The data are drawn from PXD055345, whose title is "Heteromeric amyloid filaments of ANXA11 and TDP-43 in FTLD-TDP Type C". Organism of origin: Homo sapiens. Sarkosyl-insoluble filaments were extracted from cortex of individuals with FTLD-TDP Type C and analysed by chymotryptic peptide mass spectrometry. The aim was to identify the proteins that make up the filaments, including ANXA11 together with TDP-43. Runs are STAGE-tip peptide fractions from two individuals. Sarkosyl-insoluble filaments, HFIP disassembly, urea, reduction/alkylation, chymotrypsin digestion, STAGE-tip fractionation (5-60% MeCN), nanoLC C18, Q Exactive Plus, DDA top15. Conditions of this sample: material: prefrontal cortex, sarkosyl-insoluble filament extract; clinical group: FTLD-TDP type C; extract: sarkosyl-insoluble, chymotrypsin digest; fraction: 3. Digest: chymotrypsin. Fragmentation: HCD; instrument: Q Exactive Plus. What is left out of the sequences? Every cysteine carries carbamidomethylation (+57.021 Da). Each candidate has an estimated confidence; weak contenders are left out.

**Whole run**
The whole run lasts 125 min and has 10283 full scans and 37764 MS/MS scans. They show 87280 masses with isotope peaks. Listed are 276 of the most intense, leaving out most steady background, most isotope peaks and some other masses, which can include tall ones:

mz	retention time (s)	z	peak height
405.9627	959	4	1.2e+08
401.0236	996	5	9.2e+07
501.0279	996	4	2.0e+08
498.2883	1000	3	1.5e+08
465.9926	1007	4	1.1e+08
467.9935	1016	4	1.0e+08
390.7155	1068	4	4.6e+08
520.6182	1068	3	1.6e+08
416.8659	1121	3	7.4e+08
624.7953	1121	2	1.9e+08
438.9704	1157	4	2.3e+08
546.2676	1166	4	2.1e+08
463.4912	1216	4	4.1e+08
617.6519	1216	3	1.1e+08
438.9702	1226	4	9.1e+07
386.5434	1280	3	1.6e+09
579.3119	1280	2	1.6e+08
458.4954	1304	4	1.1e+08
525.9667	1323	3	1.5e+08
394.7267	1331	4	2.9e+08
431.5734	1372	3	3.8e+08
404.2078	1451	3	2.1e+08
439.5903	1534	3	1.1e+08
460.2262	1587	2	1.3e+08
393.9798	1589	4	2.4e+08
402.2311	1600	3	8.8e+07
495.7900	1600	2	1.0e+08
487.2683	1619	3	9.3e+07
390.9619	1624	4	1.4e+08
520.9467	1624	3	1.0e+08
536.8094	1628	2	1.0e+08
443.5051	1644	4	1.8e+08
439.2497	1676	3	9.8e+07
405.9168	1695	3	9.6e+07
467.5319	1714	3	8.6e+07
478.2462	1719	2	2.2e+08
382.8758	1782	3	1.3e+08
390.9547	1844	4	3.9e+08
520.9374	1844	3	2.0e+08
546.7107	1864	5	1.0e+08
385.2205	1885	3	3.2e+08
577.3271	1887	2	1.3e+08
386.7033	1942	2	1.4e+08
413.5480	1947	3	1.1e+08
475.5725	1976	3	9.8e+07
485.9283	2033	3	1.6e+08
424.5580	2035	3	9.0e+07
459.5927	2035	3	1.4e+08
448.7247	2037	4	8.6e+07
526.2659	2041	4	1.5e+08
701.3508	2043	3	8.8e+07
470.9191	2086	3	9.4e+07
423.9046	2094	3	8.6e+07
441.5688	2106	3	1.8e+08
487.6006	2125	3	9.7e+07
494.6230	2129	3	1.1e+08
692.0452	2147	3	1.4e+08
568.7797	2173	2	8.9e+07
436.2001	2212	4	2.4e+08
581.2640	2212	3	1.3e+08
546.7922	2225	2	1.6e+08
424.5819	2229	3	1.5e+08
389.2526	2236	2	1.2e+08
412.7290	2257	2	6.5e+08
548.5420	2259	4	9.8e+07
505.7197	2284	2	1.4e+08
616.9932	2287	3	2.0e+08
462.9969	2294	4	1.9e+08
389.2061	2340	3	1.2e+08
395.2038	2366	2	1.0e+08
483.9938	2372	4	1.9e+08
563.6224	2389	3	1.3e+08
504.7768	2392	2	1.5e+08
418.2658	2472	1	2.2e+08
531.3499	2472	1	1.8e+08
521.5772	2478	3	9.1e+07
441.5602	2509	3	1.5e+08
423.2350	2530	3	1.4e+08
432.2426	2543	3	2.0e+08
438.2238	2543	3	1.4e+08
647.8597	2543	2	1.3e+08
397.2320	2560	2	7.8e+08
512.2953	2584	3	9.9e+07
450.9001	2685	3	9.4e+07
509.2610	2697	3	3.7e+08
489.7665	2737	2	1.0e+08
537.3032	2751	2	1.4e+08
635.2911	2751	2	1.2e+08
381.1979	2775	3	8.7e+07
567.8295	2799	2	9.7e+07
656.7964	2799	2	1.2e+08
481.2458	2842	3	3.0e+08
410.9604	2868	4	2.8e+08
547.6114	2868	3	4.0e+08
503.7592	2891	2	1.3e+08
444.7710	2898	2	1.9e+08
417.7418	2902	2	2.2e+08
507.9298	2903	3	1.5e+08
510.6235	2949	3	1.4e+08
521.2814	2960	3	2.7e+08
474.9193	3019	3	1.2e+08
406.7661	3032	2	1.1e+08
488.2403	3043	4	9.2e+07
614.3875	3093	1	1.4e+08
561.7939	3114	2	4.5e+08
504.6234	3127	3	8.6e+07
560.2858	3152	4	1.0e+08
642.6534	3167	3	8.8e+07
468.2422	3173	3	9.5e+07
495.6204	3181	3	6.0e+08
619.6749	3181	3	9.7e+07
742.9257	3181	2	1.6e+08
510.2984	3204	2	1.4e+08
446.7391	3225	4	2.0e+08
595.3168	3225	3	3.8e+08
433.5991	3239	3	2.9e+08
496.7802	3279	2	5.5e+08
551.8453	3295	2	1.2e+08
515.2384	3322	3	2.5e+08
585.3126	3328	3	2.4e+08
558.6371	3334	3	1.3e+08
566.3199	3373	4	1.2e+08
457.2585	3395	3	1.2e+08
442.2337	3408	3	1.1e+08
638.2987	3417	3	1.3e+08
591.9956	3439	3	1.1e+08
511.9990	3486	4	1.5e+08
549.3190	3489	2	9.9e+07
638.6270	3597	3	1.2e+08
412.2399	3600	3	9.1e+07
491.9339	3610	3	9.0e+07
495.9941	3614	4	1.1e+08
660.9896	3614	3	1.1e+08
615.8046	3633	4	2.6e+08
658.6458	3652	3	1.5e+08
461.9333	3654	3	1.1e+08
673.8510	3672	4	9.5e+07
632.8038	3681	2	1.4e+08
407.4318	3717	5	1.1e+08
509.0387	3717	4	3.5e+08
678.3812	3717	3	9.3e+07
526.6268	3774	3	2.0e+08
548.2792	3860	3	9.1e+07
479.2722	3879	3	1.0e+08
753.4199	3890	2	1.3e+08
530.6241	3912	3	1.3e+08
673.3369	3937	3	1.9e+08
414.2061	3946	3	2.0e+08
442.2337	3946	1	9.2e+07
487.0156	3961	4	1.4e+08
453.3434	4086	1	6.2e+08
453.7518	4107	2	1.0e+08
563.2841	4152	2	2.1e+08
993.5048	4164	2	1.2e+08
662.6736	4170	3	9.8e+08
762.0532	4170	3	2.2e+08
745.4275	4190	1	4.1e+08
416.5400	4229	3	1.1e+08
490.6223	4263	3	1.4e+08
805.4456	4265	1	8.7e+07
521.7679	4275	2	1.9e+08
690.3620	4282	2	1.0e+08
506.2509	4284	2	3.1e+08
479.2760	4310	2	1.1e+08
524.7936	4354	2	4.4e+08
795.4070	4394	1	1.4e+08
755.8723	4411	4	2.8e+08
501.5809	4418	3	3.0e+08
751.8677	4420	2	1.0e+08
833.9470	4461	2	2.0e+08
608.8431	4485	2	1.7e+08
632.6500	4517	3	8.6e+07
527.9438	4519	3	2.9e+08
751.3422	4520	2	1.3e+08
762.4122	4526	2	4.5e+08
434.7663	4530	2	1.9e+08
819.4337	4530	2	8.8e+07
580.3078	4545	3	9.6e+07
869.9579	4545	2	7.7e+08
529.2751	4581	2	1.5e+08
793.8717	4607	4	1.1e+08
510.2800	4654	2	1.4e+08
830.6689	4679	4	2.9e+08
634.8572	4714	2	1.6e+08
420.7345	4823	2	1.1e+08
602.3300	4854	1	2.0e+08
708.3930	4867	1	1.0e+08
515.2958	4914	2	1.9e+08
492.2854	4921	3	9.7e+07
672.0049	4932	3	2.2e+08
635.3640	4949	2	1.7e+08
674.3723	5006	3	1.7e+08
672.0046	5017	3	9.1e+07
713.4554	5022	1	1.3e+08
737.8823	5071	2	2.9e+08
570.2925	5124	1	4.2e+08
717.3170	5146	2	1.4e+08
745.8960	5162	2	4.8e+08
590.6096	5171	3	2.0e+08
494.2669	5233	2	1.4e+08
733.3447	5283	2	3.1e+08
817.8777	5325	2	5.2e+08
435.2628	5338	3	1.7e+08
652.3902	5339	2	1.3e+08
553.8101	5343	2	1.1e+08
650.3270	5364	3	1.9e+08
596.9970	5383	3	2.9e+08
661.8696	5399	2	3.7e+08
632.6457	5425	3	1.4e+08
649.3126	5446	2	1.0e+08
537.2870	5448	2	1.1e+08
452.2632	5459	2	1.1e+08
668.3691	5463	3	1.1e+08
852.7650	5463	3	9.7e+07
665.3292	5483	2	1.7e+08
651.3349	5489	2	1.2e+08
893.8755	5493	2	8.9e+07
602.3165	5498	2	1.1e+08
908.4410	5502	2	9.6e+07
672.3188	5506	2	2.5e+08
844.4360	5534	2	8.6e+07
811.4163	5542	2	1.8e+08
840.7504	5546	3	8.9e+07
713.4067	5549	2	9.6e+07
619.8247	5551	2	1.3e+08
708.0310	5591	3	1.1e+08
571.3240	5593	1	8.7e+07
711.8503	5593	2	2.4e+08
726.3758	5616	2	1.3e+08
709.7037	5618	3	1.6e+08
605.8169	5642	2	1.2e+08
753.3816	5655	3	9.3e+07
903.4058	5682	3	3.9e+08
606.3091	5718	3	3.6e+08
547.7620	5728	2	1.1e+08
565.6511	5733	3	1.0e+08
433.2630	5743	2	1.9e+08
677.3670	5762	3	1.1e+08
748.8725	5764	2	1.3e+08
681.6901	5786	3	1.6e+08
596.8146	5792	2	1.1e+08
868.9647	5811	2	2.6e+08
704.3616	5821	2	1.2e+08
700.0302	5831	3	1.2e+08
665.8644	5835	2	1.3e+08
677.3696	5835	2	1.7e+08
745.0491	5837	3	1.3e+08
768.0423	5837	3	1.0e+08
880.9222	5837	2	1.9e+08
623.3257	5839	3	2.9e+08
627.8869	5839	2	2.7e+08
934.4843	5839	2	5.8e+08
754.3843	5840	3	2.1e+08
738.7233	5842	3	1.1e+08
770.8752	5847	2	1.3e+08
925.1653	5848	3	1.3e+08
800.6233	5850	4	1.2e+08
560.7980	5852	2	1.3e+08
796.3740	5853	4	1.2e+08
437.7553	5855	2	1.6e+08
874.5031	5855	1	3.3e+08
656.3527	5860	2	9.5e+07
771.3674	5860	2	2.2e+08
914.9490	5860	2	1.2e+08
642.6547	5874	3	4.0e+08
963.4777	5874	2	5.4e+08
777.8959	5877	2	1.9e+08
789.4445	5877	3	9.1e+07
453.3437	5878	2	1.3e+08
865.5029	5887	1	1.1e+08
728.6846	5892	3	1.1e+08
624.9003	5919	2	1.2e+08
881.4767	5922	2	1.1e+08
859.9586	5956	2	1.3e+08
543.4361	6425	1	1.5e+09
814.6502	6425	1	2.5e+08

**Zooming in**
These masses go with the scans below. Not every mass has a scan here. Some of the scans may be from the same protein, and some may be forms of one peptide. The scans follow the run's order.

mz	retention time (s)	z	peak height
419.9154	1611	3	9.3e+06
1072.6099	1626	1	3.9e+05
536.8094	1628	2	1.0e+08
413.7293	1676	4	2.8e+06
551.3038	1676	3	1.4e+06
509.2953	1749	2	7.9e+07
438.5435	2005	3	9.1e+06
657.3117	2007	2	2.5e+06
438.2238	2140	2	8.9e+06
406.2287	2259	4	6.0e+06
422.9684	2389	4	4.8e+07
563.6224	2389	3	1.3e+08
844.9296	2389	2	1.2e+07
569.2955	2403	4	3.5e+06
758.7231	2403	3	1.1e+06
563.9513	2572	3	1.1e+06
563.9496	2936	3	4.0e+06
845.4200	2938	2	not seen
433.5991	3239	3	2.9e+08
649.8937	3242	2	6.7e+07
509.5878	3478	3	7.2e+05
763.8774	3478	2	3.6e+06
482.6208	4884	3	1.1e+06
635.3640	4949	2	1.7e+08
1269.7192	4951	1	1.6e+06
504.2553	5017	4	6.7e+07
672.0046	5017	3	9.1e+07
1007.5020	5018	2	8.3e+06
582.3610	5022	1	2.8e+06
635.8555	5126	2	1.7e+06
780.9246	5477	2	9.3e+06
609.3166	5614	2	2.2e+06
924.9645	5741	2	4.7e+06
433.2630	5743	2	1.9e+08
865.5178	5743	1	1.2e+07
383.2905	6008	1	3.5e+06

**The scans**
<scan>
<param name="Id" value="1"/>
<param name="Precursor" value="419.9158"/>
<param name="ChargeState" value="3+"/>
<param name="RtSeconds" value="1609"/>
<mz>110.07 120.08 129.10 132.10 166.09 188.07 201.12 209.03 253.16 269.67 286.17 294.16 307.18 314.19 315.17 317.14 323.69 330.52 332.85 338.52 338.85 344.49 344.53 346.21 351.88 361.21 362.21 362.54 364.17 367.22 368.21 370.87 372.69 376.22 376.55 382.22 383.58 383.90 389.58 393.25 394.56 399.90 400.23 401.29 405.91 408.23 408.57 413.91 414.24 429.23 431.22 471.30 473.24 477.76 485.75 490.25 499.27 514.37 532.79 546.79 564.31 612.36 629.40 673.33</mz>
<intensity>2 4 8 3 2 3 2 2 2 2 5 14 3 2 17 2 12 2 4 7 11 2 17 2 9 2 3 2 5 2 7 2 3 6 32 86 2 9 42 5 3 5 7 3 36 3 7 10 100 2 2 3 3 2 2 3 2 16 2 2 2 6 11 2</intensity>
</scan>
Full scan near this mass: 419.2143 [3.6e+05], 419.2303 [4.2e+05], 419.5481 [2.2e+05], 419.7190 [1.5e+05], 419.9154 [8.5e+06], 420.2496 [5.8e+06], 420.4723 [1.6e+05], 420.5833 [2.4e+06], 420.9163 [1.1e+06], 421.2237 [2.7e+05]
Leading candidate: CRRRDIRIL
Confidence in the match: very strong
Ions assigned: 132.10 = y1; 401.29 = y3; 514.37 = y4; 629.40 = y5; 393.25 = y6²⁺; 471.30 = y7²⁺; 317.14 = b2; 473.24 = b3; 315.17 = b4²⁺; 372.69 = b5²⁺; 429.23 = b6²⁺; 364.17 = b5-NH3²⁺; 413.91 = prec-H2O³⁺; 414.24 = prec-NH3³⁺

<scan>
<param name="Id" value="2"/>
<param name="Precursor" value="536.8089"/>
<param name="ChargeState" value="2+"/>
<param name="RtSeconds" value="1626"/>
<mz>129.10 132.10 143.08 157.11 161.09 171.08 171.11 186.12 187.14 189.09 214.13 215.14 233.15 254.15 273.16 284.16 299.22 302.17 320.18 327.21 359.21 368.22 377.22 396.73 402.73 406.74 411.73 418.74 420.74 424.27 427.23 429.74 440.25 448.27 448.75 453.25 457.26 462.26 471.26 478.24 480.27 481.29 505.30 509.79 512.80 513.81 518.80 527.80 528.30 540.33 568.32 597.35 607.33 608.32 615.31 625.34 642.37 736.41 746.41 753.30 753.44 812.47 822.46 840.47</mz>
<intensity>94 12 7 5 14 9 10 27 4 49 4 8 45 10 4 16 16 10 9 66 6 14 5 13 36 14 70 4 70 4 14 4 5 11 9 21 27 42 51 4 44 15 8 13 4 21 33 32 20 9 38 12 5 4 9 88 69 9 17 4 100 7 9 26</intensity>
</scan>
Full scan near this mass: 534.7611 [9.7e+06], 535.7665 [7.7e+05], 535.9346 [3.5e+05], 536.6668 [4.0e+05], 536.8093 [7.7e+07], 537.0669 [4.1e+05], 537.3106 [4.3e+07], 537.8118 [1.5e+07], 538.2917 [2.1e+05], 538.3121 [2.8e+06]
Leading candidate: RGLPGSGKSTL
Confidence in the match: very strong
Ions assigned: 132.10 = y1; 233.15 = y2; 320.18 = y3; 505.30 = y5; 746.41 = y8; 214.13 = b2; 327.21 = b3; 424.27 = b4; 481.29 = b5; 568.32 = b6; 625.34 = b7; 753.44 = b8; 377.22 = b8²⁺; 840.47 = b9; 420.74 = b9²⁺; 471.26 = b10²⁺; 215.14 = y2-H2O; 302.17 = y3-H2O; 607.33 = b7-H2O; 608.32 = b7-NH3; 736.41 = b8-NH3; 368.22 = b8-H2O²⁺; 822.46 = b9-H2O; 411.73 = b9-H2O²⁺; 462.26 = b10-H2O²⁺; 299.22 = a3; 540.33 = a6; 597.35 = a7; 812.47 = a9; 527.80 = prec-H2O²⁺; 528.30 = prec-NH3²⁺; 161.09 = int(ST-CO); 171.08 = int(ST-H2O); 171.11 = int(GL); 186.12 = int(GK); 189.09 = int(ST); 273.16 = int(SGK); 427.23 = int(PGSGK)

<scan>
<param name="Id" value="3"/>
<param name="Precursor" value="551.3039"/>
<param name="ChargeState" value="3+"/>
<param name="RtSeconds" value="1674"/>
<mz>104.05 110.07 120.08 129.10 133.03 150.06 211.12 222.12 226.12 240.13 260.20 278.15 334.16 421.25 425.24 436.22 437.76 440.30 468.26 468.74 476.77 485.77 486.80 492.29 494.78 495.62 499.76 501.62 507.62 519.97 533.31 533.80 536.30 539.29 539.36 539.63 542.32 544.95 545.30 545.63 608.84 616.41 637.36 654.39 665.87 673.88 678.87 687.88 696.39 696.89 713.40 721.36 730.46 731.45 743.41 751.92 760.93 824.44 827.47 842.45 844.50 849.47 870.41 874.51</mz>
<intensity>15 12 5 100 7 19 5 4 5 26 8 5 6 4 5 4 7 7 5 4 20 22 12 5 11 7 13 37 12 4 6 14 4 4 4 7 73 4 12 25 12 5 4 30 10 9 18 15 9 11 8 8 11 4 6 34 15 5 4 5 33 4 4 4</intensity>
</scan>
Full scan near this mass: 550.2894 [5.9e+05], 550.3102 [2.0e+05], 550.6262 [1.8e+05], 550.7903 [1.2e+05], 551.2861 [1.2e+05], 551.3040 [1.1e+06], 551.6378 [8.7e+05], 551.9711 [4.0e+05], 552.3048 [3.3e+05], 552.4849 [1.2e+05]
Leading candidate: ARVIVDKYRDGTKM
Confidence in the match: very strong
Ions assigned: 150.06 = y1; 278.15 = y2; 436.22 = y4; 870.41 = y7; 499.76 = y8²⁺; 440.30 = b4; 654.39 = b6; 608.84 = b10²⁺; 637.36 = b11²⁺; 687.88 = b12²⁺; 751.92 = b13²⁺; 211.12 = b2-NH3; 678.87 = b12-H2O²⁺; 743.41 = b13-NH3²⁺; 545.30 = prec-H2O³⁺; 545.63 = prec-NH3³⁺; 104.05 = immonium M

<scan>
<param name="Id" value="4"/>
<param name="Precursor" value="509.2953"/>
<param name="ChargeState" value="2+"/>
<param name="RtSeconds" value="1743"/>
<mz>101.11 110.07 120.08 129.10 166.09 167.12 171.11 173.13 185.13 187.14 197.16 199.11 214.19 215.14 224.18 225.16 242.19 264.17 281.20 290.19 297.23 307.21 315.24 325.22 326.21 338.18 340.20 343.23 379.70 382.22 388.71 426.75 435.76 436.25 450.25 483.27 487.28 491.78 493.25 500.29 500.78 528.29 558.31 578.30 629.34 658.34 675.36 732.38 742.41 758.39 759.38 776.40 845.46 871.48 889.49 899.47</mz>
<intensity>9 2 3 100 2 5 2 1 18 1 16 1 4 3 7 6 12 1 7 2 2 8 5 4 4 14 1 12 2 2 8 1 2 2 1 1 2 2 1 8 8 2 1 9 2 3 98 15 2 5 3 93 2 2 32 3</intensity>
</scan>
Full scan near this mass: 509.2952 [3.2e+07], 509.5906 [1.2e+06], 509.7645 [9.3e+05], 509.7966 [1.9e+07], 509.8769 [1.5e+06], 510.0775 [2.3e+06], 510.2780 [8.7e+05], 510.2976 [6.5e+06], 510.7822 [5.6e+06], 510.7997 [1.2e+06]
Leading candidate: KITPGARGAF
Confidence in the match: very strong
Ions assigned: 166.09 = y1; 450.25 = y4; 578.30 = y6; 675.36 = y7; 338.18 = y7²⁺; 776.40 = y8; 388.71 = y8²⁺; 889.49 = y9; 242.19 = b2; 343.23 = b3; 426.75 = b9²⁺; 658.34 = y7-NH3; 758.39 = y8-H2O; 379.70 = y8-H2O²⁺; 871.48 = y9-H2O; 436.25 = y9-H2O²⁺; 224.18 = b2-H2O; 225.16 = b2-NH3; 325.22 = b3-H2O; 326.21 = b3-NH3; 101.11 = a1; 214.19 = a2; 315.24 = a3; 500.29 = prec-H2O²⁺; 500.78 = prec-NH3²⁺; 171.11 = int(TP-CO); 187.14 = int(IT-CO); 199.11 = int(TP); 215.14 = int(IT); 382.22 = int(PGAR); 120.08 = immonium F

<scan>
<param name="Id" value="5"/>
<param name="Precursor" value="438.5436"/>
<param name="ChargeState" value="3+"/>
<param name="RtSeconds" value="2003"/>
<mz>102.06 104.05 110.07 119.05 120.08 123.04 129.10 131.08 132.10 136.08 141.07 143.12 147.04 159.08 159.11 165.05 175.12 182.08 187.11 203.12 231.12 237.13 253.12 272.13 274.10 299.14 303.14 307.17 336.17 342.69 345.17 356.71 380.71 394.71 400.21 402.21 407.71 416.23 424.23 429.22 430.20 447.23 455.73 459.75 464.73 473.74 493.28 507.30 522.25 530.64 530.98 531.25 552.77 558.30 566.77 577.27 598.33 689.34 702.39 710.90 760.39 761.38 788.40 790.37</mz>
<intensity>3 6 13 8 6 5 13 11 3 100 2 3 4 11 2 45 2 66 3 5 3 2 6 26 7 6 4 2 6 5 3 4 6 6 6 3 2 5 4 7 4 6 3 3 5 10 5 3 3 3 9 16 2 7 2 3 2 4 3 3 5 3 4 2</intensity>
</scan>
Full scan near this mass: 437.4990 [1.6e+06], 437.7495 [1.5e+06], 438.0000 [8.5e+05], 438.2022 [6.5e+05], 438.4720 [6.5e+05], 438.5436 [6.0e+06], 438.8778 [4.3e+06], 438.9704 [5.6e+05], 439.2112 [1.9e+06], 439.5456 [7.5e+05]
Leading candidate: RDGTKMVSADAY
Confidence in the match: very strong
Ions assigned: 182.08 = y1; 253.12 = y2; 272.13 = b2; 430.20 = b4; 558.30 = b5; 689.34 = b6; 345.17 = b6²⁺; 788.40 = b7; 394.71 = b7²⁺; 473.74 = b9²⁺; 531.25 = b10²⁺; 566.77 = b11²⁺; 336.17 = b6-H2O²⁺; 429.22 = b8-H2O²⁺; 464.73 = b9-H2O²⁺; 522.25 = b10-H2O²⁺; 402.21 = a4; 131.08 = int(GT-CO); 141.07 = int(GT-H2O); 159.08 = int(GT); 159.11 = int(VS-CO); 187.11 = int(VS); 203.12 = int(MV-CO); 231.12 = int(MV); 274.10 = int(DGT); 104.05 = immonium M; 136.08 = immonium Y

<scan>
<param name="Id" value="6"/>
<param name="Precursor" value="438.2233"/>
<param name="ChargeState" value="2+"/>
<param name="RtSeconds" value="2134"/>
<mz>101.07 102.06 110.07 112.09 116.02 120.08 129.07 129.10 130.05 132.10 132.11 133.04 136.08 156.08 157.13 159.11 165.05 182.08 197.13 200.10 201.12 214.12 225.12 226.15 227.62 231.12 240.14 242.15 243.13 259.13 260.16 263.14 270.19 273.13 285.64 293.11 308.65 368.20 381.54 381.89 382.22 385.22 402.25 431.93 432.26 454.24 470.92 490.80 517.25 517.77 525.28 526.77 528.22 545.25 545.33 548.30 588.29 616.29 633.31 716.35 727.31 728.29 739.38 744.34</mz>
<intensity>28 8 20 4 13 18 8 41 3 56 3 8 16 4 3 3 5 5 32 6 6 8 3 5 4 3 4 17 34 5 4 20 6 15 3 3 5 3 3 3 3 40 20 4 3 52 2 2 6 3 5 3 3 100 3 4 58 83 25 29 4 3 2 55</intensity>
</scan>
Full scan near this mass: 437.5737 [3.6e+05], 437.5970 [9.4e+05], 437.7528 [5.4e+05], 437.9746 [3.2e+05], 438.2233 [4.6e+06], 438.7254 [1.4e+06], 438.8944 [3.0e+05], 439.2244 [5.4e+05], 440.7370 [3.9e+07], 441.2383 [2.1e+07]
Leading candidate: RLDCAQL
Confidence in the match: strong
Ions assigned: 132.10 = y1; 260.16 = y2; 270.19 = b2; 385.22 = b3; 545.25 = b4; 273.13 = b4²⁺; 616.29 = b5; 308.65 = b5²⁺; 744.34 = b6; 242.15 = y2-H2O; 243.13 = y2-NH3; 368.20 = b3-NH3; 528.22 = b4-NH3; 727.31 = b6-NH3; 588.29 = a5; 716.35 = a6; 200.10 = int(AQ); 101.07 = immonium Q; 112.09 = immonium R-NH3; 133.04 = immonium C(cam)

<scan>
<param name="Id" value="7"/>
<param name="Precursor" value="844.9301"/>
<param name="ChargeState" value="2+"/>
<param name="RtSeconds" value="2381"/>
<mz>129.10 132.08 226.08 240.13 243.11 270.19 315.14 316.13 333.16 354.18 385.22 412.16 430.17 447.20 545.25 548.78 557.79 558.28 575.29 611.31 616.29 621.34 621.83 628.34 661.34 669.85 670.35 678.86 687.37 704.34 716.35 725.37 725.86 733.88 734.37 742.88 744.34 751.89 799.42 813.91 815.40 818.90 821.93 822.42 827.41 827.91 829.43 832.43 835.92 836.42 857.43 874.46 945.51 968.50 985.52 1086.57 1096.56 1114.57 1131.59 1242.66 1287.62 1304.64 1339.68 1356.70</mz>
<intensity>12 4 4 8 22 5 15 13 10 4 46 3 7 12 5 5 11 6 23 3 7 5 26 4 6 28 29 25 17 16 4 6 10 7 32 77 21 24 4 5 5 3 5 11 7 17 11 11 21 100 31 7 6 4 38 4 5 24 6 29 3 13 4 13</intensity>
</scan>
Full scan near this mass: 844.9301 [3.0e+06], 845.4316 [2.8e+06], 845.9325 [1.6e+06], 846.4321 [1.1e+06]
Relative to scan 6, the neutral mass is about 813.41 Da heavier. Shared peaks include that scan's b2, b3, b4, b5 and b6. Moved by the same mass: scan 6's y1 to 945.51 (y7 here).
Leading candidate: RLDCAQLKEKNQW
Confidence in the match: very strong
Ions assigned: 333.16 = y2; 447.20 = y3; 575.29 = y4; 704.34 = y5; 832.43 = y6; 945.51 = y7; 1304.64 = y10; 270.19 = b2; 385.22 = b3; 545.25 = b4; 616.29 = b5; 744.34 = b6; 857.43 = b7; 985.52 = b8; 1114.57 = b9; 557.79 = b9²⁺; 1242.66 = b10; 621.83 = b10²⁺; 1356.70 = b11; 678.86 = b11²⁺; 742.88 = b12²⁺; 315.14 = y2-H2O; 316.13 = y2-NH3; 430.17 = y3-NH3; 815.40 = y6-NH3; 1287.62 = y10-NH3; 968.50 = b8-NH3; 1096.56 = b9-H2O; 548.78 = b9-H2O²⁺; 1339.68 = b11-NH3; 669.85 = b11-H2O²⁺; 670.35 = b11-NH3²⁺; 733.88 = b12-H2O²⁺; 734.37 = b12-NH3²⁺; 716.35 = a6; 829.43 = a7; 1086.57 = a9; 835.92 = prec-H2O²⁺; 836.42 = prec-NH3²⁺; 243.11 = int(NQ)

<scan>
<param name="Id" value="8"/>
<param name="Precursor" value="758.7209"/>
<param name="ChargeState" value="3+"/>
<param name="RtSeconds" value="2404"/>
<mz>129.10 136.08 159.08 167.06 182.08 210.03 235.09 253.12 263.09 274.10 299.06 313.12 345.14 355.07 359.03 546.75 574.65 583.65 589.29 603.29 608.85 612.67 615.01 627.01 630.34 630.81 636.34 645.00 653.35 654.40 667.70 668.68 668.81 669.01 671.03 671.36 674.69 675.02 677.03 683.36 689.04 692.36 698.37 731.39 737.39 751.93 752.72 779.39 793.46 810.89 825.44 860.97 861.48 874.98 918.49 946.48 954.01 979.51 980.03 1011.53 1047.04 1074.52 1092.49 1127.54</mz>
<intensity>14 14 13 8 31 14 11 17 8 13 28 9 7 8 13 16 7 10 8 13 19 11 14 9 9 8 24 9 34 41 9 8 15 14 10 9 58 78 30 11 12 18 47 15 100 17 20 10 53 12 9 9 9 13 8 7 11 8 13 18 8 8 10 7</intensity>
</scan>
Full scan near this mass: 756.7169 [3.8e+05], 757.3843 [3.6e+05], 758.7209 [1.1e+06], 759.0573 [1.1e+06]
Compared with scan 3, this peptide measures about 622.25 Da heavier. Recurring here: that scan's b6, b10²⁺ and b13²⁺. Moved by the same mass, divided by the ion's charge: scan 3's y8²⁺ to 810.89 (y14²⁺ here).
Leading candidate: ARVIVDKYRDGTKM[Oxidation]VSADAY
Confidence in the match: strong
Ions assigned: 182.08 = y1; 253.12 = y2; 810.89 = y14²⁺; 654.40 = b6; 608.85 = b10²⁺; 751.93 = b13²⁺; 825.44 = b14²⁺; 874.98 = b15²⁺; 918.49 = b16²⁺; 954.01 = b17²⁺; 1011.53 = b18²⁺; 1047.04 = b19²⁺; 737.39 = prec-CH4SO³⁺; 752.72 = prec-H2O³⁺; 274.10 = int(DGT); 345.14 = int(SADA); 136.08 = immonium Y

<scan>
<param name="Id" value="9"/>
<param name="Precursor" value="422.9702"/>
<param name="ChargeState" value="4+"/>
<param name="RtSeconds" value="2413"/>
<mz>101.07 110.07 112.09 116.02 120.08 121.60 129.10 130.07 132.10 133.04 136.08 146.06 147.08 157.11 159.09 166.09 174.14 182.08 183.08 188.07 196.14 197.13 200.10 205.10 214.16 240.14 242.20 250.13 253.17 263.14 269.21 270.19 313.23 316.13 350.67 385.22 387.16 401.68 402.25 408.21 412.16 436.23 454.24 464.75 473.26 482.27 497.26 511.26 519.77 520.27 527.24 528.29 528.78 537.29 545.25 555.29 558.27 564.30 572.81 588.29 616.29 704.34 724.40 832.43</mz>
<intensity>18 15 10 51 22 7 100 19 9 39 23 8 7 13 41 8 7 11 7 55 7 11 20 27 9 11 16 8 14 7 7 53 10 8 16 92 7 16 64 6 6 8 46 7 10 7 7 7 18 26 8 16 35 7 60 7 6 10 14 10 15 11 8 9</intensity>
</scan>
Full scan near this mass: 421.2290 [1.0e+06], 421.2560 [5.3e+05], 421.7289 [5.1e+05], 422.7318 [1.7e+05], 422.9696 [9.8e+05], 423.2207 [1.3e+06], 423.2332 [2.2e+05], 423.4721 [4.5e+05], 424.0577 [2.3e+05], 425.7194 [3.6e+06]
The same neutral mass as scan 7, at another charge. Shared peaks include scan 7's b2, b3, b4, b5, y5 and y6.
Leading candidate: RLDCAQLKEKNQW
Confidence in the match: very strong
Ions assigned: 205.10 = y1; 704.34 = y5; 832.43 = y6; 473.26 = y7²⁺; 537.29 = y8²⁺; 572.81 = y9²⁺; 270.19 = b2; 385.22 = b3; 545.25 = b4; 616.29 = b5; 316.13 = y2-NH3; 558.27 = y4-NH3; 408.21 = y6-NH3²⁺; 464.75 = y7-NH3²⁺; 528.29 = y8-H2O²⁺; 528.78 = y8-NH3²⁺; 564.30 = y9-NH3²⁺; 253.17 = b2-NH3; 527.24 = b4-H2O; 242.20 = a2; 588.29 = a5; 101.07 = immonium Q; 112.09 = immonium R-NH3; 133.04 = immonium C(cam); 159.09 = immonium W

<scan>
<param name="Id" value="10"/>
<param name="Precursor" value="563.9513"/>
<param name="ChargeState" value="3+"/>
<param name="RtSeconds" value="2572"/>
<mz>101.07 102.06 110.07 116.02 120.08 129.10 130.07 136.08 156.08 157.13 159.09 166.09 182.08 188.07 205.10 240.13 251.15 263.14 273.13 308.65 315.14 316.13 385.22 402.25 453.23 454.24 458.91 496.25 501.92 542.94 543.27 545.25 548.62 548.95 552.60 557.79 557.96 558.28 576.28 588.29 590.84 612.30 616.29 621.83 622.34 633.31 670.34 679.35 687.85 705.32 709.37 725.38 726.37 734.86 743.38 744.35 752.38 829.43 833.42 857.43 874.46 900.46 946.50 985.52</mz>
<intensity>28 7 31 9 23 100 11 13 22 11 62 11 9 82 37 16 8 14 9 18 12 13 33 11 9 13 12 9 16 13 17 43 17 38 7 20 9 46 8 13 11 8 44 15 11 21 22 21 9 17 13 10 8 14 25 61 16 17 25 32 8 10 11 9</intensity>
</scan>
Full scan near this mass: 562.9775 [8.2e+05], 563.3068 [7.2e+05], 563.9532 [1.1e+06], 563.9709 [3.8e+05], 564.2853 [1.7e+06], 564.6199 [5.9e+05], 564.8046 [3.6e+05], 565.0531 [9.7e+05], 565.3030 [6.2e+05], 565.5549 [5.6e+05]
Compared with scan 9, the neutral mass is about 0.98 Da heavier. The peaks in common include scan 9's b3, b4, b5 and y1. Shifted by that mass: that scan's y5 to 705.32, y6 to 833.42.
Leading candidate: RLDCAQLKEKN[Deamidated]QW
Confidence in the match: very strong
Ions assigned: 205.10 = y1; 576.28 = y4; 705.32 = y5; 833.42 = y6; 946.50 = y7; 385.22 = b3; 545.25 = b4; 273.13 = b4²⁺; 616.29 = b5; 308.65 = b5²⁺; 744.35 = b6; 857.43 = b7; 985.52 = b8; 557.79 = b9²⁺; 621.83 = b10²⁺; 679.35 = b11²⁺; 743.38 = b12²⁺; 315.14 = y2-H2O; 316.13 = y2-NH3; 670.34 = b11-H2O²⁺; 734.86 = b12-NH3²⁺; 588.29 = a5; 829.43 = a7; 558.28 = prec-NH3³⁺; 101.07 = immonium Q; 102.06 = immonium E; 159.09 = immonium W

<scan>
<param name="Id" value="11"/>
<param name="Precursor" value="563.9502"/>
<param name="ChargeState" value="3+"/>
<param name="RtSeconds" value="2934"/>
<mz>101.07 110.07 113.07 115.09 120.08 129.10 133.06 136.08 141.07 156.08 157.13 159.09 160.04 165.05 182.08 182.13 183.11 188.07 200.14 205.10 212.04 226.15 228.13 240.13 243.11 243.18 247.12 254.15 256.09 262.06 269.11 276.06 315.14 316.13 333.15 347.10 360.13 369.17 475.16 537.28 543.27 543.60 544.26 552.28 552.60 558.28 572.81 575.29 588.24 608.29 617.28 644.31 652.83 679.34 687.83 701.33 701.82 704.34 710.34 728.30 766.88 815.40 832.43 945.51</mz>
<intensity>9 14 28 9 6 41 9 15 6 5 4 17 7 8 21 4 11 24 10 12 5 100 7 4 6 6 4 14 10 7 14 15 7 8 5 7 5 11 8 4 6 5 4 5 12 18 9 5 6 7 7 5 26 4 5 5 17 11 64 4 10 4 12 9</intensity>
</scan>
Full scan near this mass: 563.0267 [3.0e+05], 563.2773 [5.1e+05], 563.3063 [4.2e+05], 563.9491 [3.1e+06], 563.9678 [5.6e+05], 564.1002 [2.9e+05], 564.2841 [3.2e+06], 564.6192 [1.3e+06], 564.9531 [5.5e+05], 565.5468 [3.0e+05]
Against scan 9, the neutral mass is about 0.98 Da heavier. Shared peaks include scan 9's y1, y5, y6 and y9²⁺. Shifted by that mass: scan 9's b5 to 617.28.
Leading candidate: R[Deamidated]LDCAQLKEKNQW
Confidence in the match: strong
Ions assigned: 205.10 = y1; 333.15 = y2; 575.29 = y4; 704.34 = y5; 832.43 = y6; 945.51 = y7; 572.81 = y9²⁺; 652.83 = y10²⁺; 710.34 = y11²⁺; 766.88 = y12²⁺; 617.28 = b5; 558.28 = b9²⁺; 679.34 = b11²⁺; 315.14 = y2-H2O; 316.13 = y2-NH3; 815.40 = y6-NH3; 644.31 = y10-NH3²⁺; 701.33 = y11-H2O²⁺; 701.82 = y11-NH3²⁺; 254.15 = b2-NH3; 369.17 = b3-NH3; 728.30 = b6-NH3; 243.18 = a2; 347.10 = int(DCA); 360.13 = int(CAQ); 475.16 = int(DCAQ); 101.07 = immonium Q; 159.09 = immonium W

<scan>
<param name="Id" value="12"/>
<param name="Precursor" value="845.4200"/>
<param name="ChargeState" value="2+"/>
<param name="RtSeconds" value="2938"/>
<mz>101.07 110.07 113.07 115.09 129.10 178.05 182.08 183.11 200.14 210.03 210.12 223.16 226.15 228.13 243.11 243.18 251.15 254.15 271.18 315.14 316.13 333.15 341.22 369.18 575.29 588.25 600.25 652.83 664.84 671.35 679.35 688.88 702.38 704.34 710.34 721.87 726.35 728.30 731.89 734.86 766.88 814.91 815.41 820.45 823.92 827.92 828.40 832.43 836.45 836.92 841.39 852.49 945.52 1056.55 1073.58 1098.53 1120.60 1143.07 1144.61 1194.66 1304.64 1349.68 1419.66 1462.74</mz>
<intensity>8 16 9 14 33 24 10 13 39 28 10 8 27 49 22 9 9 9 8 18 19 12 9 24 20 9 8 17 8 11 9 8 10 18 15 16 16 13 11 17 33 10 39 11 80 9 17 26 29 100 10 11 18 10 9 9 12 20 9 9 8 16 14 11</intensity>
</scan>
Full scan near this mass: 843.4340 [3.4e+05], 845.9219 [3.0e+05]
Same neutral mass as scan 11, in a different charge state and at about the same time. Recurring here: scan 11's y2, y4, y5, y6, y7, y10²⁺, y11²⁺ and y12²⁺.
Leading candidate: R[Deamidated]LDCAQLKEKNQW
Confidence in the match: strong
Ions assigned: 333.15 = y2; 575.29 = y4; 704.34 = y5; 832.43 = y6; 945.52 = y7; 1073.58 = y8; 1144.61 = y9; 1304.64 = y10; 652.83 = y10²⁺; 1419.66 = y11; 710.34 = y11²⁺; 766.88 = y12²⁺; 271.18 = b2; 679.35 = b11²⁺; 315.14 = y2-H2O; 316.13 = y2-NH3; 815.41 = y6-NH3; 1056.55 = y8-NH3; 254.15 = b2-NH3; 369.18 = b3-NH3; 600.25 = b5-NH3; 728.30 = b6-NH3; 841.39 = b7-NH3; 1098.53 = b9-NH3; 734.86 = b12-NH3²⁺; 243.18 = a2; 836.92 = prec-NH3²⁺; 243.11 = int(NQ); 101.07 = immonium Q

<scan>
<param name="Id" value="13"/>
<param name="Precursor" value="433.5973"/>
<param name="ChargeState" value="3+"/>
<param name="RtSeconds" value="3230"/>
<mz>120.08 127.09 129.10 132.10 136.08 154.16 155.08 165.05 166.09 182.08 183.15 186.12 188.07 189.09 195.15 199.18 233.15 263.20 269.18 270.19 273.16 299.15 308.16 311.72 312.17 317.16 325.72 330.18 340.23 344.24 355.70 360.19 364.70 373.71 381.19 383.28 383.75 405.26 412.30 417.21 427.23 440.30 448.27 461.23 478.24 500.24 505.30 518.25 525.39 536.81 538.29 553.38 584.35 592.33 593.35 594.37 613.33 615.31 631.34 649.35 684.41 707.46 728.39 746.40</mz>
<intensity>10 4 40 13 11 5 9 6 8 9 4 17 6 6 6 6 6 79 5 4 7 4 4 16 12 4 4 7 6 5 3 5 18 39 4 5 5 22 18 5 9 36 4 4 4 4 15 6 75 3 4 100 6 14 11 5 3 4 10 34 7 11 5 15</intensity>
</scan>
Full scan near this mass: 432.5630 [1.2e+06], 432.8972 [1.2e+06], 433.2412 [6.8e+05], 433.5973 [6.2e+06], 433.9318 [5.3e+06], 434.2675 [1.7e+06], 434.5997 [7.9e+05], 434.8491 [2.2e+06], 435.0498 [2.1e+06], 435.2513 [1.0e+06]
Against scan 2, this peptide measures about 226.17 Da heavier. Recurring here: that scan's y1, y2, y5 and y8. Shifted by that mass, divided by the ion's charge: that scan's b2 to 440.30 (b4 here), b3 to 553.38 (b5 here), b5 to 707.46 (b7 here), b10²⁺ to 584.35 (b12²⁺ here).
Leading candidate: ILRGLPGSGKSTL
Confidence in the match: very strong
Ions assigned: 132.10 = y1; 233.15 = y2; 448.27 = y4; 505.30 = y5; 592.33 = y6; 649.35 = y7; 746.40 = y8; 373.71 = y8²⁺; 536.81 = y11²⁺; 593.35 = y12²⁺; 383.28 = b3; 440.30 = b4; 553.38 = b5; 325.72 = b6²⁺; 707.46 = b7; 584.35 = b12²⁺; 631.34 = y7-H2O; 728.39 = y8-H2O; 364.70 = y8-H2O²⁺; 199.18 = a2; 412.30 = a4; 525.39 = a5; 127.09 = int(PG-CO); 155.08 = int(PG); 186.12 = int(GK); 189.09 = int(ST); 270.19 = int(LR); 273.16 = int(SGK); 330.18 = int(GSGK); 360.19 = int(SGKS); 427.23 = int(PGSGK)

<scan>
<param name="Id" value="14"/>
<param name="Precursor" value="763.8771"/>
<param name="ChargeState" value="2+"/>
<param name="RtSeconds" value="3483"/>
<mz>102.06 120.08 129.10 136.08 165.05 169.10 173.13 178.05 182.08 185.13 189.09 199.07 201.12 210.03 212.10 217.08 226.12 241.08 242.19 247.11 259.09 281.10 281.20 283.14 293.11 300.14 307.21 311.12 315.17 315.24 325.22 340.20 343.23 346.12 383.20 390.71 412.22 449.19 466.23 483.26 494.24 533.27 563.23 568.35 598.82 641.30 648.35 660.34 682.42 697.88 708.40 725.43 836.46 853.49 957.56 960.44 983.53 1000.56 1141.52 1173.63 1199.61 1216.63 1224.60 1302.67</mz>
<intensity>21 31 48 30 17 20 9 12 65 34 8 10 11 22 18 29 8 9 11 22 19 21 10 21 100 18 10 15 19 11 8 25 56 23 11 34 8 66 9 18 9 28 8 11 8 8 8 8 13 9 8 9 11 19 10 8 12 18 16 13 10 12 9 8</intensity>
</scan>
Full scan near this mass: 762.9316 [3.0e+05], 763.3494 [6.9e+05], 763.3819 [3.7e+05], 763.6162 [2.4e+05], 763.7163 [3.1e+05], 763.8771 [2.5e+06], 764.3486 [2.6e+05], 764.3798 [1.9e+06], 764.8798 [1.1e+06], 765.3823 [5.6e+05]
Leading candidate: KITPGAR[Deamidated]GAFSEEY
Confidence in the match: strong
Ions assigned: 182.08 = y1; 311.12 = y2; 242.19 = b2; 343.23 = b3; 568.35 = b6; 725.43 = b7; 853.49 = b9; 1000.56 = b10; 1216.63 = b12; 293.11 = y2-H2O; 325.22 = b3-H2O; 708.40 = b7-NH3; 836.46 = b9-NH3; 983.53 = b10-NH3; 1199.61 = b12-NH3; 315.24 = a3; 226.12 = int(PGA); 346.12 = int(SEE); 383.20 = int(PGAR[Deamidated]); 102.06 = immonium E; 120.08 = immonium F; 136.08 = immonium Y

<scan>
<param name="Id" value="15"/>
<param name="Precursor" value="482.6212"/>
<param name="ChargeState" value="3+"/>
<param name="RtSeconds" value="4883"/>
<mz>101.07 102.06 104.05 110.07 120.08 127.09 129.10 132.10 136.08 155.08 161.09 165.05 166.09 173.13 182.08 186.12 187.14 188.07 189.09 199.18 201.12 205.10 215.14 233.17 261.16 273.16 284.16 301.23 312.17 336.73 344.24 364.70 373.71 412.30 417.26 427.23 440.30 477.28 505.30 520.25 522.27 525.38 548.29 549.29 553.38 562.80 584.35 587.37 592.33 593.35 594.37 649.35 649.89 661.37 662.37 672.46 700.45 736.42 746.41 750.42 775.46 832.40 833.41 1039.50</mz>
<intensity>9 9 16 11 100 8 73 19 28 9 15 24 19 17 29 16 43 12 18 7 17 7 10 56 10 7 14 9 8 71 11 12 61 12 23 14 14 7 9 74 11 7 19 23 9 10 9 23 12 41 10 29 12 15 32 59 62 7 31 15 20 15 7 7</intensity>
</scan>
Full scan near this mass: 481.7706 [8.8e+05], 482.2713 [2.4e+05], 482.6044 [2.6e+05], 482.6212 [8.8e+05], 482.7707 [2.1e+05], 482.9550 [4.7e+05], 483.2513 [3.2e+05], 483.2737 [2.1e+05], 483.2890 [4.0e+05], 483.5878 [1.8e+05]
Compared with scan 13, the neutral mass is about 147.07 Da heavier. Shared peaks include that scan's y1, y5, y6, y7, y8, y8²⁺ and y12²⁺. Shifted by that mass: that scan's b4 to 587.37 (b5 here), b5 to 700.45 (b6 here).
Leading candidate: FILRGLPGSGKSTL
Confidence in the match: very strong
Ions assigned: 132.10 = y1; 505.30 = y5; 592.33 = y6; 649.35 = y7; 746.41 = y8; 373.71 = y8²⁺; 593.35 = y12²⁺; 649.89 = y13²⁺; 261.16 = b2; 587.37 = b5; 700.45 = b6; 215.14 = y2-H2O; 364.70 = y8-H2O²⁺; 584.35 = y12-H2O²⁺; 233.17 = a2; 672.46 = a6; 273.16 = int(SGK); 427.23 = int(PGSGK); 440.30 = int(ILRG); 120.08 = immonium F

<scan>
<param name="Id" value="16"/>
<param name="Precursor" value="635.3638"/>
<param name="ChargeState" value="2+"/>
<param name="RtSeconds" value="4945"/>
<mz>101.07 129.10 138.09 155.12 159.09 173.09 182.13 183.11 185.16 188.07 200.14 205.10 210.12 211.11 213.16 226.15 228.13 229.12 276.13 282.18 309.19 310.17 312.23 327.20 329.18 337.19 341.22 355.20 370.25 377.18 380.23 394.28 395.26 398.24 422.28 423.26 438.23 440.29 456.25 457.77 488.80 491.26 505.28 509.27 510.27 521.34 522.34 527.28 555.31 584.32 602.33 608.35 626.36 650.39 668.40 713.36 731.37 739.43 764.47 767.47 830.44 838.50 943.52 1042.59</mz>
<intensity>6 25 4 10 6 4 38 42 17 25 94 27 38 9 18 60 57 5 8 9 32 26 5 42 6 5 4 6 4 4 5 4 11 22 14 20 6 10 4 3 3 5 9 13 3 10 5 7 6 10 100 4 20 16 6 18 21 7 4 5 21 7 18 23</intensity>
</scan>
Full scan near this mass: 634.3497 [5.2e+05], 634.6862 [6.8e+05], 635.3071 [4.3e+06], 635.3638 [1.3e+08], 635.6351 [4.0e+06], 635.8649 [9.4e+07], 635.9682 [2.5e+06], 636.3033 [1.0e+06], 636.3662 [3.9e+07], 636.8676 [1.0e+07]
Leading candidate: QVVLVEPKTAW
Confidence in the match: very strong
Ions assigned: 205.10 = y1; 276.13 = y2; 377.18 = y3; 505.28 = y4; 602.33 = y5; 731.37 = y6; 830.44 = y7; 943.52 = y8; 1042.59 = y9; 228.13 = b2; 327.20 = b3; 440.29 = b4; 668.40 = b6; 584.32 = y5-H2O; 713.36 = y6-H2O; 210.12 = b2-H2O; 211.11 = b2-NH3; 309.19 = b3-H2O; 310.17 = b3-NH3; 422.28 = b4-H2O; 423.26 = b4-NH3; 521.34 = b5-H2O; 650.39 = b6-H2O; 488.80 = b9-H2O²⁺; 101.07 = a1; 200.14 = a2; 626.36 = prec-H2O²⁺; 173.09 = int(TA); 185.16 = int(VL-CO); 213.16 = int(VL); 226.15 = int(PK); 229.12 = int(VE); 312.23 = int(VVL); 337.19 = int(EPK-H2O); 355.20 = int(EPK); 398.24 = int(PKTA); 456.25 = int(EPKT); 159.09 = immonium W

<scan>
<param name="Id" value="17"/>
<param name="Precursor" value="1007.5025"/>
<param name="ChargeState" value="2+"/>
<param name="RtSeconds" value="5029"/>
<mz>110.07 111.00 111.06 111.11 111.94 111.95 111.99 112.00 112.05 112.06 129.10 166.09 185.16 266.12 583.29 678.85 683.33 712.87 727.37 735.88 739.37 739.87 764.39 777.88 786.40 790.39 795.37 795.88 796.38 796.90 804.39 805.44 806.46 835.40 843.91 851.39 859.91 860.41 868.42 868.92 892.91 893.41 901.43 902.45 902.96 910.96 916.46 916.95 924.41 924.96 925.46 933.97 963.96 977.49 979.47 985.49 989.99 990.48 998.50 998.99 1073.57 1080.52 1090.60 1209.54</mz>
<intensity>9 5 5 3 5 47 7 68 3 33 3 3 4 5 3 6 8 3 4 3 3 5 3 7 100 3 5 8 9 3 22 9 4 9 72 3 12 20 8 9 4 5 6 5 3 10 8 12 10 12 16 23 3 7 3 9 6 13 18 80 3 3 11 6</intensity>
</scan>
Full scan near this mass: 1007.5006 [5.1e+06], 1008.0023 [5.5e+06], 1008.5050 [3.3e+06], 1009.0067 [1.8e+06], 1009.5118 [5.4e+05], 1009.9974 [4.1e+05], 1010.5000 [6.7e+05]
Leading candidate: VLDDTNHERERLEQLF
Confidence in the match: very strong
Ions assigned: 166.09 = y1; 1090.60 = y8; 678.85 = y10²⁺; 735.88 = y11²⁺; 786.40 = y12²⁺; 843.91 = y13²⁺; 901.43 = y14²⁺; 795.37 = b7; 924.41 = b8; 1209.54 = b10; 683.33 = b11²⁺; 739.87 = b12²⁺; 804.39 = b13²⁺; 868.42 = b14²⁺; 924.96 = b15²⁺; 1073.57 = y8-NH3; 727.37 = y11-NH3²⁺; 777.88 = y12-NH3²⁺; 835.40 = y13-NH3²⁺; 892.91 = y14-NH3²⁺; 795.88 = b13-NH3²⁺; 859.91 = b14-NH3²⁺; 916.46 = b15-NH3²⁺; 185.16 = a2; 998.50 = prec-H2O²⁺; 998.99 = prec-NH3²⁺; 110.07 = immonium H; 796.38 = b13-NH3²⁺ isotope; 860.41 = b14-NH3²⁺ isotope; 868.92 = b14²⁺ isotope; 893.41 = y14-NH3²⁺ isotope; 916.95 = b15-NH3²⁺ isotope; 925.46 = b15²⁺ isotope

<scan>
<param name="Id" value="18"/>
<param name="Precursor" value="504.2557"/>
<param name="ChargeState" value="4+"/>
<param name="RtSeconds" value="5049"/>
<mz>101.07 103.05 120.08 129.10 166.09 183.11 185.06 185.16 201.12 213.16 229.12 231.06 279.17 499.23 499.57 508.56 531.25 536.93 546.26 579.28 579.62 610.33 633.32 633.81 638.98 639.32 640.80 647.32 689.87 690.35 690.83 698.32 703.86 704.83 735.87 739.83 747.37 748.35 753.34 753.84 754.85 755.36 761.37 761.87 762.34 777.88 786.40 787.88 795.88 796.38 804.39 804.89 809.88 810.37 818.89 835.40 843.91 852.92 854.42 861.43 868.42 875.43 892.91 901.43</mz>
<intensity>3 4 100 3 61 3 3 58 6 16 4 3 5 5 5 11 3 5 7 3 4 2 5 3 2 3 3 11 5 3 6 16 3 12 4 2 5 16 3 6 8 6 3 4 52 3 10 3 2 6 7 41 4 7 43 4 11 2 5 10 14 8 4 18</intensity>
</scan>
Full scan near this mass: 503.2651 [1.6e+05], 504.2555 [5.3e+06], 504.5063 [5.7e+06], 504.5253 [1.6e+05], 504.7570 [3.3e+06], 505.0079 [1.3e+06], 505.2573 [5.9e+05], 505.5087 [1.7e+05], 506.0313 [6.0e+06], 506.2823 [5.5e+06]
Same neutral mass as scan 17, at another charge and at about the same time. Shared peaks include scan 17's b13²⁺, b14²⁺, y1, y11²⁺, y12²⁺, y13²⁺ and y14²⁺.
Leading candidate: VLDDTNHERERLEQLF
Confidence in the match: very strong
Ions assigned: 166.09 = y1; 279.17 = y2; 610.33 = y9²⁺; 735.87 = y11²⁺; 786.40 = y12²⁺; 843.91 = y13²⁺; 901.43 = y14²⁺; 638.98 = y15³⁺; 213.16 = b2; 804.39 = b13²⁺; 868.42 = b14²⁺; 579.28 = b14³⁺; 777.88 = y12-NH3²⁺; 835.40 = y13-NH3²⁺; 892.91 = y14-NH3²⁺; 795.88 = b13-NH3²⁺; 185.16 = a2; 201.12 = int(LD-CO); 229.12 = int(LD); 231.06 = int(DD); 101.07 = immonium Q; 120.08 = immonium F; 579.62 = b14³⁺ isotope; 639.32 = y15³⁺ isotope

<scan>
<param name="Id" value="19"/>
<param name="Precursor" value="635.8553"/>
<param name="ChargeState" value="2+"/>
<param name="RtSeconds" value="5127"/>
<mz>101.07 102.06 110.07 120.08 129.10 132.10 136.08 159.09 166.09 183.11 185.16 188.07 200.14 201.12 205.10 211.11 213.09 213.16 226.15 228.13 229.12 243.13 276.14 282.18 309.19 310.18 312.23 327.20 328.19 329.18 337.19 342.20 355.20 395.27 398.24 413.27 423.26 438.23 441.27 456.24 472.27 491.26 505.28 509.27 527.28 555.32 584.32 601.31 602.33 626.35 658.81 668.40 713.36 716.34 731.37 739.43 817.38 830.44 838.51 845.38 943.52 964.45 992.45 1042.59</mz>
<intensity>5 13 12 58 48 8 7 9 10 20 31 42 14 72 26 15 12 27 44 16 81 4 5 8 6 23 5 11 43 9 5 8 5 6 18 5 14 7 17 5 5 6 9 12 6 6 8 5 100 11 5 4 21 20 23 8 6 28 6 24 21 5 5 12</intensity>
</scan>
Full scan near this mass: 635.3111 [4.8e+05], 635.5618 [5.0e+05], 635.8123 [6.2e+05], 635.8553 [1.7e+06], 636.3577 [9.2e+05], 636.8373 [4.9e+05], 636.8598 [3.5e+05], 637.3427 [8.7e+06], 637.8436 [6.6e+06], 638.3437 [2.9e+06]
Relative to scan 16, this peptide measures about 0.98 Da heavier. Shared peaks include that scan's y1, y2, y4, y5, y6, y7, y8 and y9. Moved by the same mass: that scan's b2 to 229.12, b3 to 328.19, b4 to 441.27.
Leading candidate: Q[Deamidated]VVLVEPKTAW
Confidence in the match: very strong
Ions assigned: 205.10 = y1; 276.14 = y2; 505.28 = y4; 602.33 = y5; 731.37 = y6; 830.44 = y7; 943.52 = y8; 472.27 = y8²⁺; 1042.59 = y9; 229.12 = b2; 328.19 = b3; 441.27 = b4; 584.32 = y5-H2O; 713.36 = y6-H2O; 211.11 = b2-H2O; 310.18 = b3-H2O; 423.26 = b4-H2O; 102.06 = a1; 201.12 = a2; 413.27 = a4; 185.16 = int(VL-CO); 213.16 = int(VL); 226.15 = int(PK); 309.19 = int(PKT-H2O); 312.23 = int(VVL); 327.20 = int(PKT); 337.19 = int(EPK-H2O); 342.20 = int(LVE); 355.20 = int(EPK); 398.24 = int(PKTA); 456.24 = int(EPKT); 159.09 = immonium W

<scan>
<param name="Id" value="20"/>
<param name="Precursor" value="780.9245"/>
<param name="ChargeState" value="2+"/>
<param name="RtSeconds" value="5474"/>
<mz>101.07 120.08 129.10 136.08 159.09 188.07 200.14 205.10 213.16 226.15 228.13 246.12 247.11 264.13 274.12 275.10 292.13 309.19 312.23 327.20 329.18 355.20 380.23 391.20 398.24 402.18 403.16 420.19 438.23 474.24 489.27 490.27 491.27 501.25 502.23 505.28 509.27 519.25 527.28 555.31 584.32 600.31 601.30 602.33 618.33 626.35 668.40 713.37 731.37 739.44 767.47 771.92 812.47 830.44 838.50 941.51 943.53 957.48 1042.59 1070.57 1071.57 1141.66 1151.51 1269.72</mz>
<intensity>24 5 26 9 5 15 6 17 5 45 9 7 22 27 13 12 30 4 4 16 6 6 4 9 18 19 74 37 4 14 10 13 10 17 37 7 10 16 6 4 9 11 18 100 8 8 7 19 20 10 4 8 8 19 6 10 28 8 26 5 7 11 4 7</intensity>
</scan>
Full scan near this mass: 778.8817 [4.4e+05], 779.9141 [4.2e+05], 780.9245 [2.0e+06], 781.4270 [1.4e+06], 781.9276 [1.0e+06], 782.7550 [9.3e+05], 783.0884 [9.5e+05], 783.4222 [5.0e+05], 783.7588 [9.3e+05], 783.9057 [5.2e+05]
Against scan 16, the neutral mass is about 291.12 Da heavier. Shared peaks include scan 16's y1, y4, y5, y6, y7, y8 and y9. Moved by the same mass: that scan's b2 to 519.25 (b4 here), b3 to 618.33 (b5 here).
Leading candidate: QYQVVLVEPKTAW
Confidence in the match: very strong
Ions assigned: 205.10 = y1; 505.28 = y4; 602.33 = y5; 731.37 = y6; 830.44 = y7; 943.53 = y8; 1042.59 = y9; 1141.66 = y10; 1269.72 = y11; 292.13 = b2; 420.19 = b3; 519.25 = b4; 618.33 = b5; 584.32 = y5-H2O; 713.37 = y6-H2O; 626.35 = y11-H2O²⁺; 274.12 = b2-H2O; 275.10 = b2-NH3; 402.18 = b3-H2O; 403.16 = b3-NH3; 501.25 = b4-H2O; 502.23 = b4-NH3; 600.31 = b5-H2O; 601.30 = b5-NH3; 812.47 = b7-H2O; 941.51 = b8-H2O; 101.07 = a1; 264.13 = a2; 771.92 = prec-H2O²⁺; 200.14 = int(QV-CO); 213.16 = int(VL); 226.15 = int(PK); 228.13 = int(QV); 312.23 = int(VVL); 327.20 = int(QVV); 355.20 = int(EPK); 391.20 = int(YQV); 398.24 = int(PKTA); 136.08 = immonium Y; 159.09 = immonium W

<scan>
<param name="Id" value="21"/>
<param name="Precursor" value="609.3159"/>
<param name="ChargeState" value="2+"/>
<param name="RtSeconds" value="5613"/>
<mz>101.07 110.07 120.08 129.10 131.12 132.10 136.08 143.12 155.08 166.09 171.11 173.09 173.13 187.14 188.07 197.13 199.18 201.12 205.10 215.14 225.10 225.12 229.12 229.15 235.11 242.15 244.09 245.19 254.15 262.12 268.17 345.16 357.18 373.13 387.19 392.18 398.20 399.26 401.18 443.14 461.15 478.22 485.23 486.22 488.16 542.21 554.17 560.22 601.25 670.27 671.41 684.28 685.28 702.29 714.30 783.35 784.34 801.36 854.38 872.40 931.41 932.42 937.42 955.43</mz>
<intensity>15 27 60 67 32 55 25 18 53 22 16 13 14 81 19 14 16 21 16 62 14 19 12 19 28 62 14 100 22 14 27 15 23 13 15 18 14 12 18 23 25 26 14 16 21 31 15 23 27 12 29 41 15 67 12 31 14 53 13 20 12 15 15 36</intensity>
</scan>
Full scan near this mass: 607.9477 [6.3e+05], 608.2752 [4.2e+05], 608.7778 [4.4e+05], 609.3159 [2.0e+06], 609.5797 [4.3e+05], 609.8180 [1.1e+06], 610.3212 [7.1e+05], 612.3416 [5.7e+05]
Leading candidate: LQDEDTVATLL
Confidence in the match: very strong
Ions assigned: 132.10 = y1; 245.19 = y2; 242.15 = b2; 357.18 = b3; 486.22 = b4; 601.25 = b5; 702.29 = b6; 801.36 = b7; 872.40 = b8; 399.26 = y4-H2O; 225.12 = b2-NH3; 684.28 = b6-H2O; 783.35 = b7-H2O; 784.34 = b7-NH3; 854.38 = b8-H2O; 955.43 = b9-H2O; 373.13 = int(QDE); 387.19 = int(DTVA); 461.15 = int(DEDT); 488.16 = int(QDED); 101.07 = immonium Q

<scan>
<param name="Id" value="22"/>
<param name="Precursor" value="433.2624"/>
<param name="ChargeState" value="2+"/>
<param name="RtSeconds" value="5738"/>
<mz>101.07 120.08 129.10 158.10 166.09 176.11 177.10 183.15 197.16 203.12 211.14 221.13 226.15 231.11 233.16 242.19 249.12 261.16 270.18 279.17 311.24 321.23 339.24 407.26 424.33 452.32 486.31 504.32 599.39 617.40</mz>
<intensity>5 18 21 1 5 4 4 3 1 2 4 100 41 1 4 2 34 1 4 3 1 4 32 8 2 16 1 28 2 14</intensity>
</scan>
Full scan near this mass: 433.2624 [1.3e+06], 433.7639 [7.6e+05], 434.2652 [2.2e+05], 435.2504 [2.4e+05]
Leading candidate: TFLPKIF
Confidence in the match: very strong
Ions assigned: 166.09 = y1; 279.17 = y2; 407.26 = y3; 504.32 = y4; 617.40 = y5; 249.12 = b2; 261.16 = y2-H2O; 486.31 = y4-H2O; 231.11 = b2-H2O; 221.13 = a2; 183.15 = int(LP-CO); 211.14 = int(LP); 226.15 = int(PK); 242.19 = int(KI); 339.24 = int(LPK); 452.32 = int(LPKI); 120.08 = immonium F

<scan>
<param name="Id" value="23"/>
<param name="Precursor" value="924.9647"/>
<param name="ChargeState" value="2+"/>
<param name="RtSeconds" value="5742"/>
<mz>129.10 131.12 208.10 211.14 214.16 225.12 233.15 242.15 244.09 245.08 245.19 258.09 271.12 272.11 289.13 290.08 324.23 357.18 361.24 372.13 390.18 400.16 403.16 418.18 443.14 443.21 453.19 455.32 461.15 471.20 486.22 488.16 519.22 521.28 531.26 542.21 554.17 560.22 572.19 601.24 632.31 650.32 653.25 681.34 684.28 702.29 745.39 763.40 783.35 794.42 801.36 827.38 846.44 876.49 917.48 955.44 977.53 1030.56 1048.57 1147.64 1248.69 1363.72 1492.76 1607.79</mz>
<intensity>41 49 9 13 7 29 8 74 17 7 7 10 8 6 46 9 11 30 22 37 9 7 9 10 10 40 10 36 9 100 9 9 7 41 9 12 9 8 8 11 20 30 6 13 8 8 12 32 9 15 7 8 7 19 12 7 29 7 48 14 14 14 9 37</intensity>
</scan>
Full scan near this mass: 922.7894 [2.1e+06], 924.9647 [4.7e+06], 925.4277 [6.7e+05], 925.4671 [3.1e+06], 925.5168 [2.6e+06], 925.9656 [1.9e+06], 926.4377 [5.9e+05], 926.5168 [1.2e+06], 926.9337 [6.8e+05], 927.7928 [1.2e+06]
Compared with scan 21, this peptide measures about 631.30 Da heavier. The peaks in common include that scan's b2, b3, b4, b5, b6 and b7. Moved by the same mass: that scan's y1 to 763.40 (y6 here), y2 to 876.49 (y7 here).
Leading candidate: LQDEDTVATLLECKTL
Confidence in the match: very strong
Ions assigned: 233.15 = y2; 361.24 = y3; 521.28 = y4; 650.32 = y5; 763.40 = y6; 876.49 = y7; 977.53 = y8; 1048.57 = y9; 1147.64 = y10; 1248.69 = y11; 1363.72 = y12; 1492.76 = y13; 1607.79 = y14; 242.15 = b2; 357.18 = b3; 486.22 = b4; 601.24 = b5; 702.29 = b6; 801.36 = b7; 632.31 = y5-H2O; 745.39 = y6-H2O; 1030.56 = y9-H2O; 225.12 = b2-NH3; 684.28 = b6-H2O; 783.35 = b7-H2O; 955.44 = b9-H2O; 214.16 = a2; 244.09 = int(QD); 245.08 = int(DE); 289.13 = int(CK); 290.08 = int(EC); 390.18 = int(CKT); 400.16 = int(ECK-H2O); 403.16 = int(LEC); 418.18 = int(ECK); 461.15 = int(DEDT); 488.16 = int(QDED); 519.22 = int(ECKT); 531.26 = int(LECK)

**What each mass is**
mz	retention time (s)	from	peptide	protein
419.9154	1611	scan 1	CRRRDIRIL	CNP
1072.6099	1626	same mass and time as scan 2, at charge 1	RGLPGSGKSTL	CNP
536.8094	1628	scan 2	RGLPGSGKSTL	CNP
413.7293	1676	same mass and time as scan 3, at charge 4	ARVIVDKYRDGTKM	CNP
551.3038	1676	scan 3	ARVIVDKYRDGTKM	CNP
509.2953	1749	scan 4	KITPGARGAF	CNP
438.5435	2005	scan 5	RDGTKMVSADAY	CNP
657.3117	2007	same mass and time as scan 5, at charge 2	RDGTKMVSADAY	CNP
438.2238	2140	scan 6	RLDCAQL	CNP
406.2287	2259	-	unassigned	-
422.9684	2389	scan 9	RLDCAQLKEKNQW	CNP
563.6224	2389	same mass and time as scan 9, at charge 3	RLDCAQLKEKNQW	CNP
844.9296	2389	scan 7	RLDCAQLKEKNQW	CNP
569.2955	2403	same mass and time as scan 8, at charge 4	ARVIVDKYRDGTKM[Oxidation]VSADAY	CNP
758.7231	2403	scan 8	ARVIVDKYRDGTKM[Oxidation]VSADAY	CNP
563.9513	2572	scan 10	RLDCAQLKEKN[Deamidated]QW	CNP
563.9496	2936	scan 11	R[Deamidated]LDCAQLKEKNQW	CNP
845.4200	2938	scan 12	R[Deamidated]LDCAQLKEKNQW	CNP
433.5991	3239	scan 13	ILRGLPGSGKSTL	CNP
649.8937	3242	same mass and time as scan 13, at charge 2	ILRGLPGSGKSTL	CNP
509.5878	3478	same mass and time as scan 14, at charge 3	KITPGAR[Deamidated]GAFSEEY	CNP
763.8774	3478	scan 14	KITPGAR[Deamidated]GAFSEEY	CNP
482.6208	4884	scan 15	FILRGLPGSGKSTL	CNP
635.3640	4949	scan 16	QVVLVEPKTAW	CNP
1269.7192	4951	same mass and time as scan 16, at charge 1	QVVLVEPKTAW	CNP
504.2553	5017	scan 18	VLDDTNHERERLEQLF	CNP
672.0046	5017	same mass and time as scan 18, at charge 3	VLDDTNHERERLEQLF	CNP
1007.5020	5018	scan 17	VLDDTNHERERLEQLF	CNP
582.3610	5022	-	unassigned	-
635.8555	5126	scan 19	Q[Deamidated]VVLVEPKTAW	CNP
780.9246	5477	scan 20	QYQVVLVEPKTAW	CNP
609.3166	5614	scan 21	LQDEDTVATLL	CNP
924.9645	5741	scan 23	LQDEDTVATLLECKTL	CNP
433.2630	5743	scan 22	TFLPKIF	CNP
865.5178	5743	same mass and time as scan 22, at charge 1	TFLPKIF	CNP
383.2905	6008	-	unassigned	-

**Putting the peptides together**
- Scans 1, 2, 3, 4, 5, 6, 7, 8, 9, 10, 11, 12, 13, 14, 15, 16, 17, 18, 19, 20, 21, 22 and 23: 17 peptides of 2',3'-cyclic-nucleotide 3'-phosphodiesterase (CNP, P09543). These scans cover residues 11-17, 37-100, 111-135 and 142-167 of its 421 residues.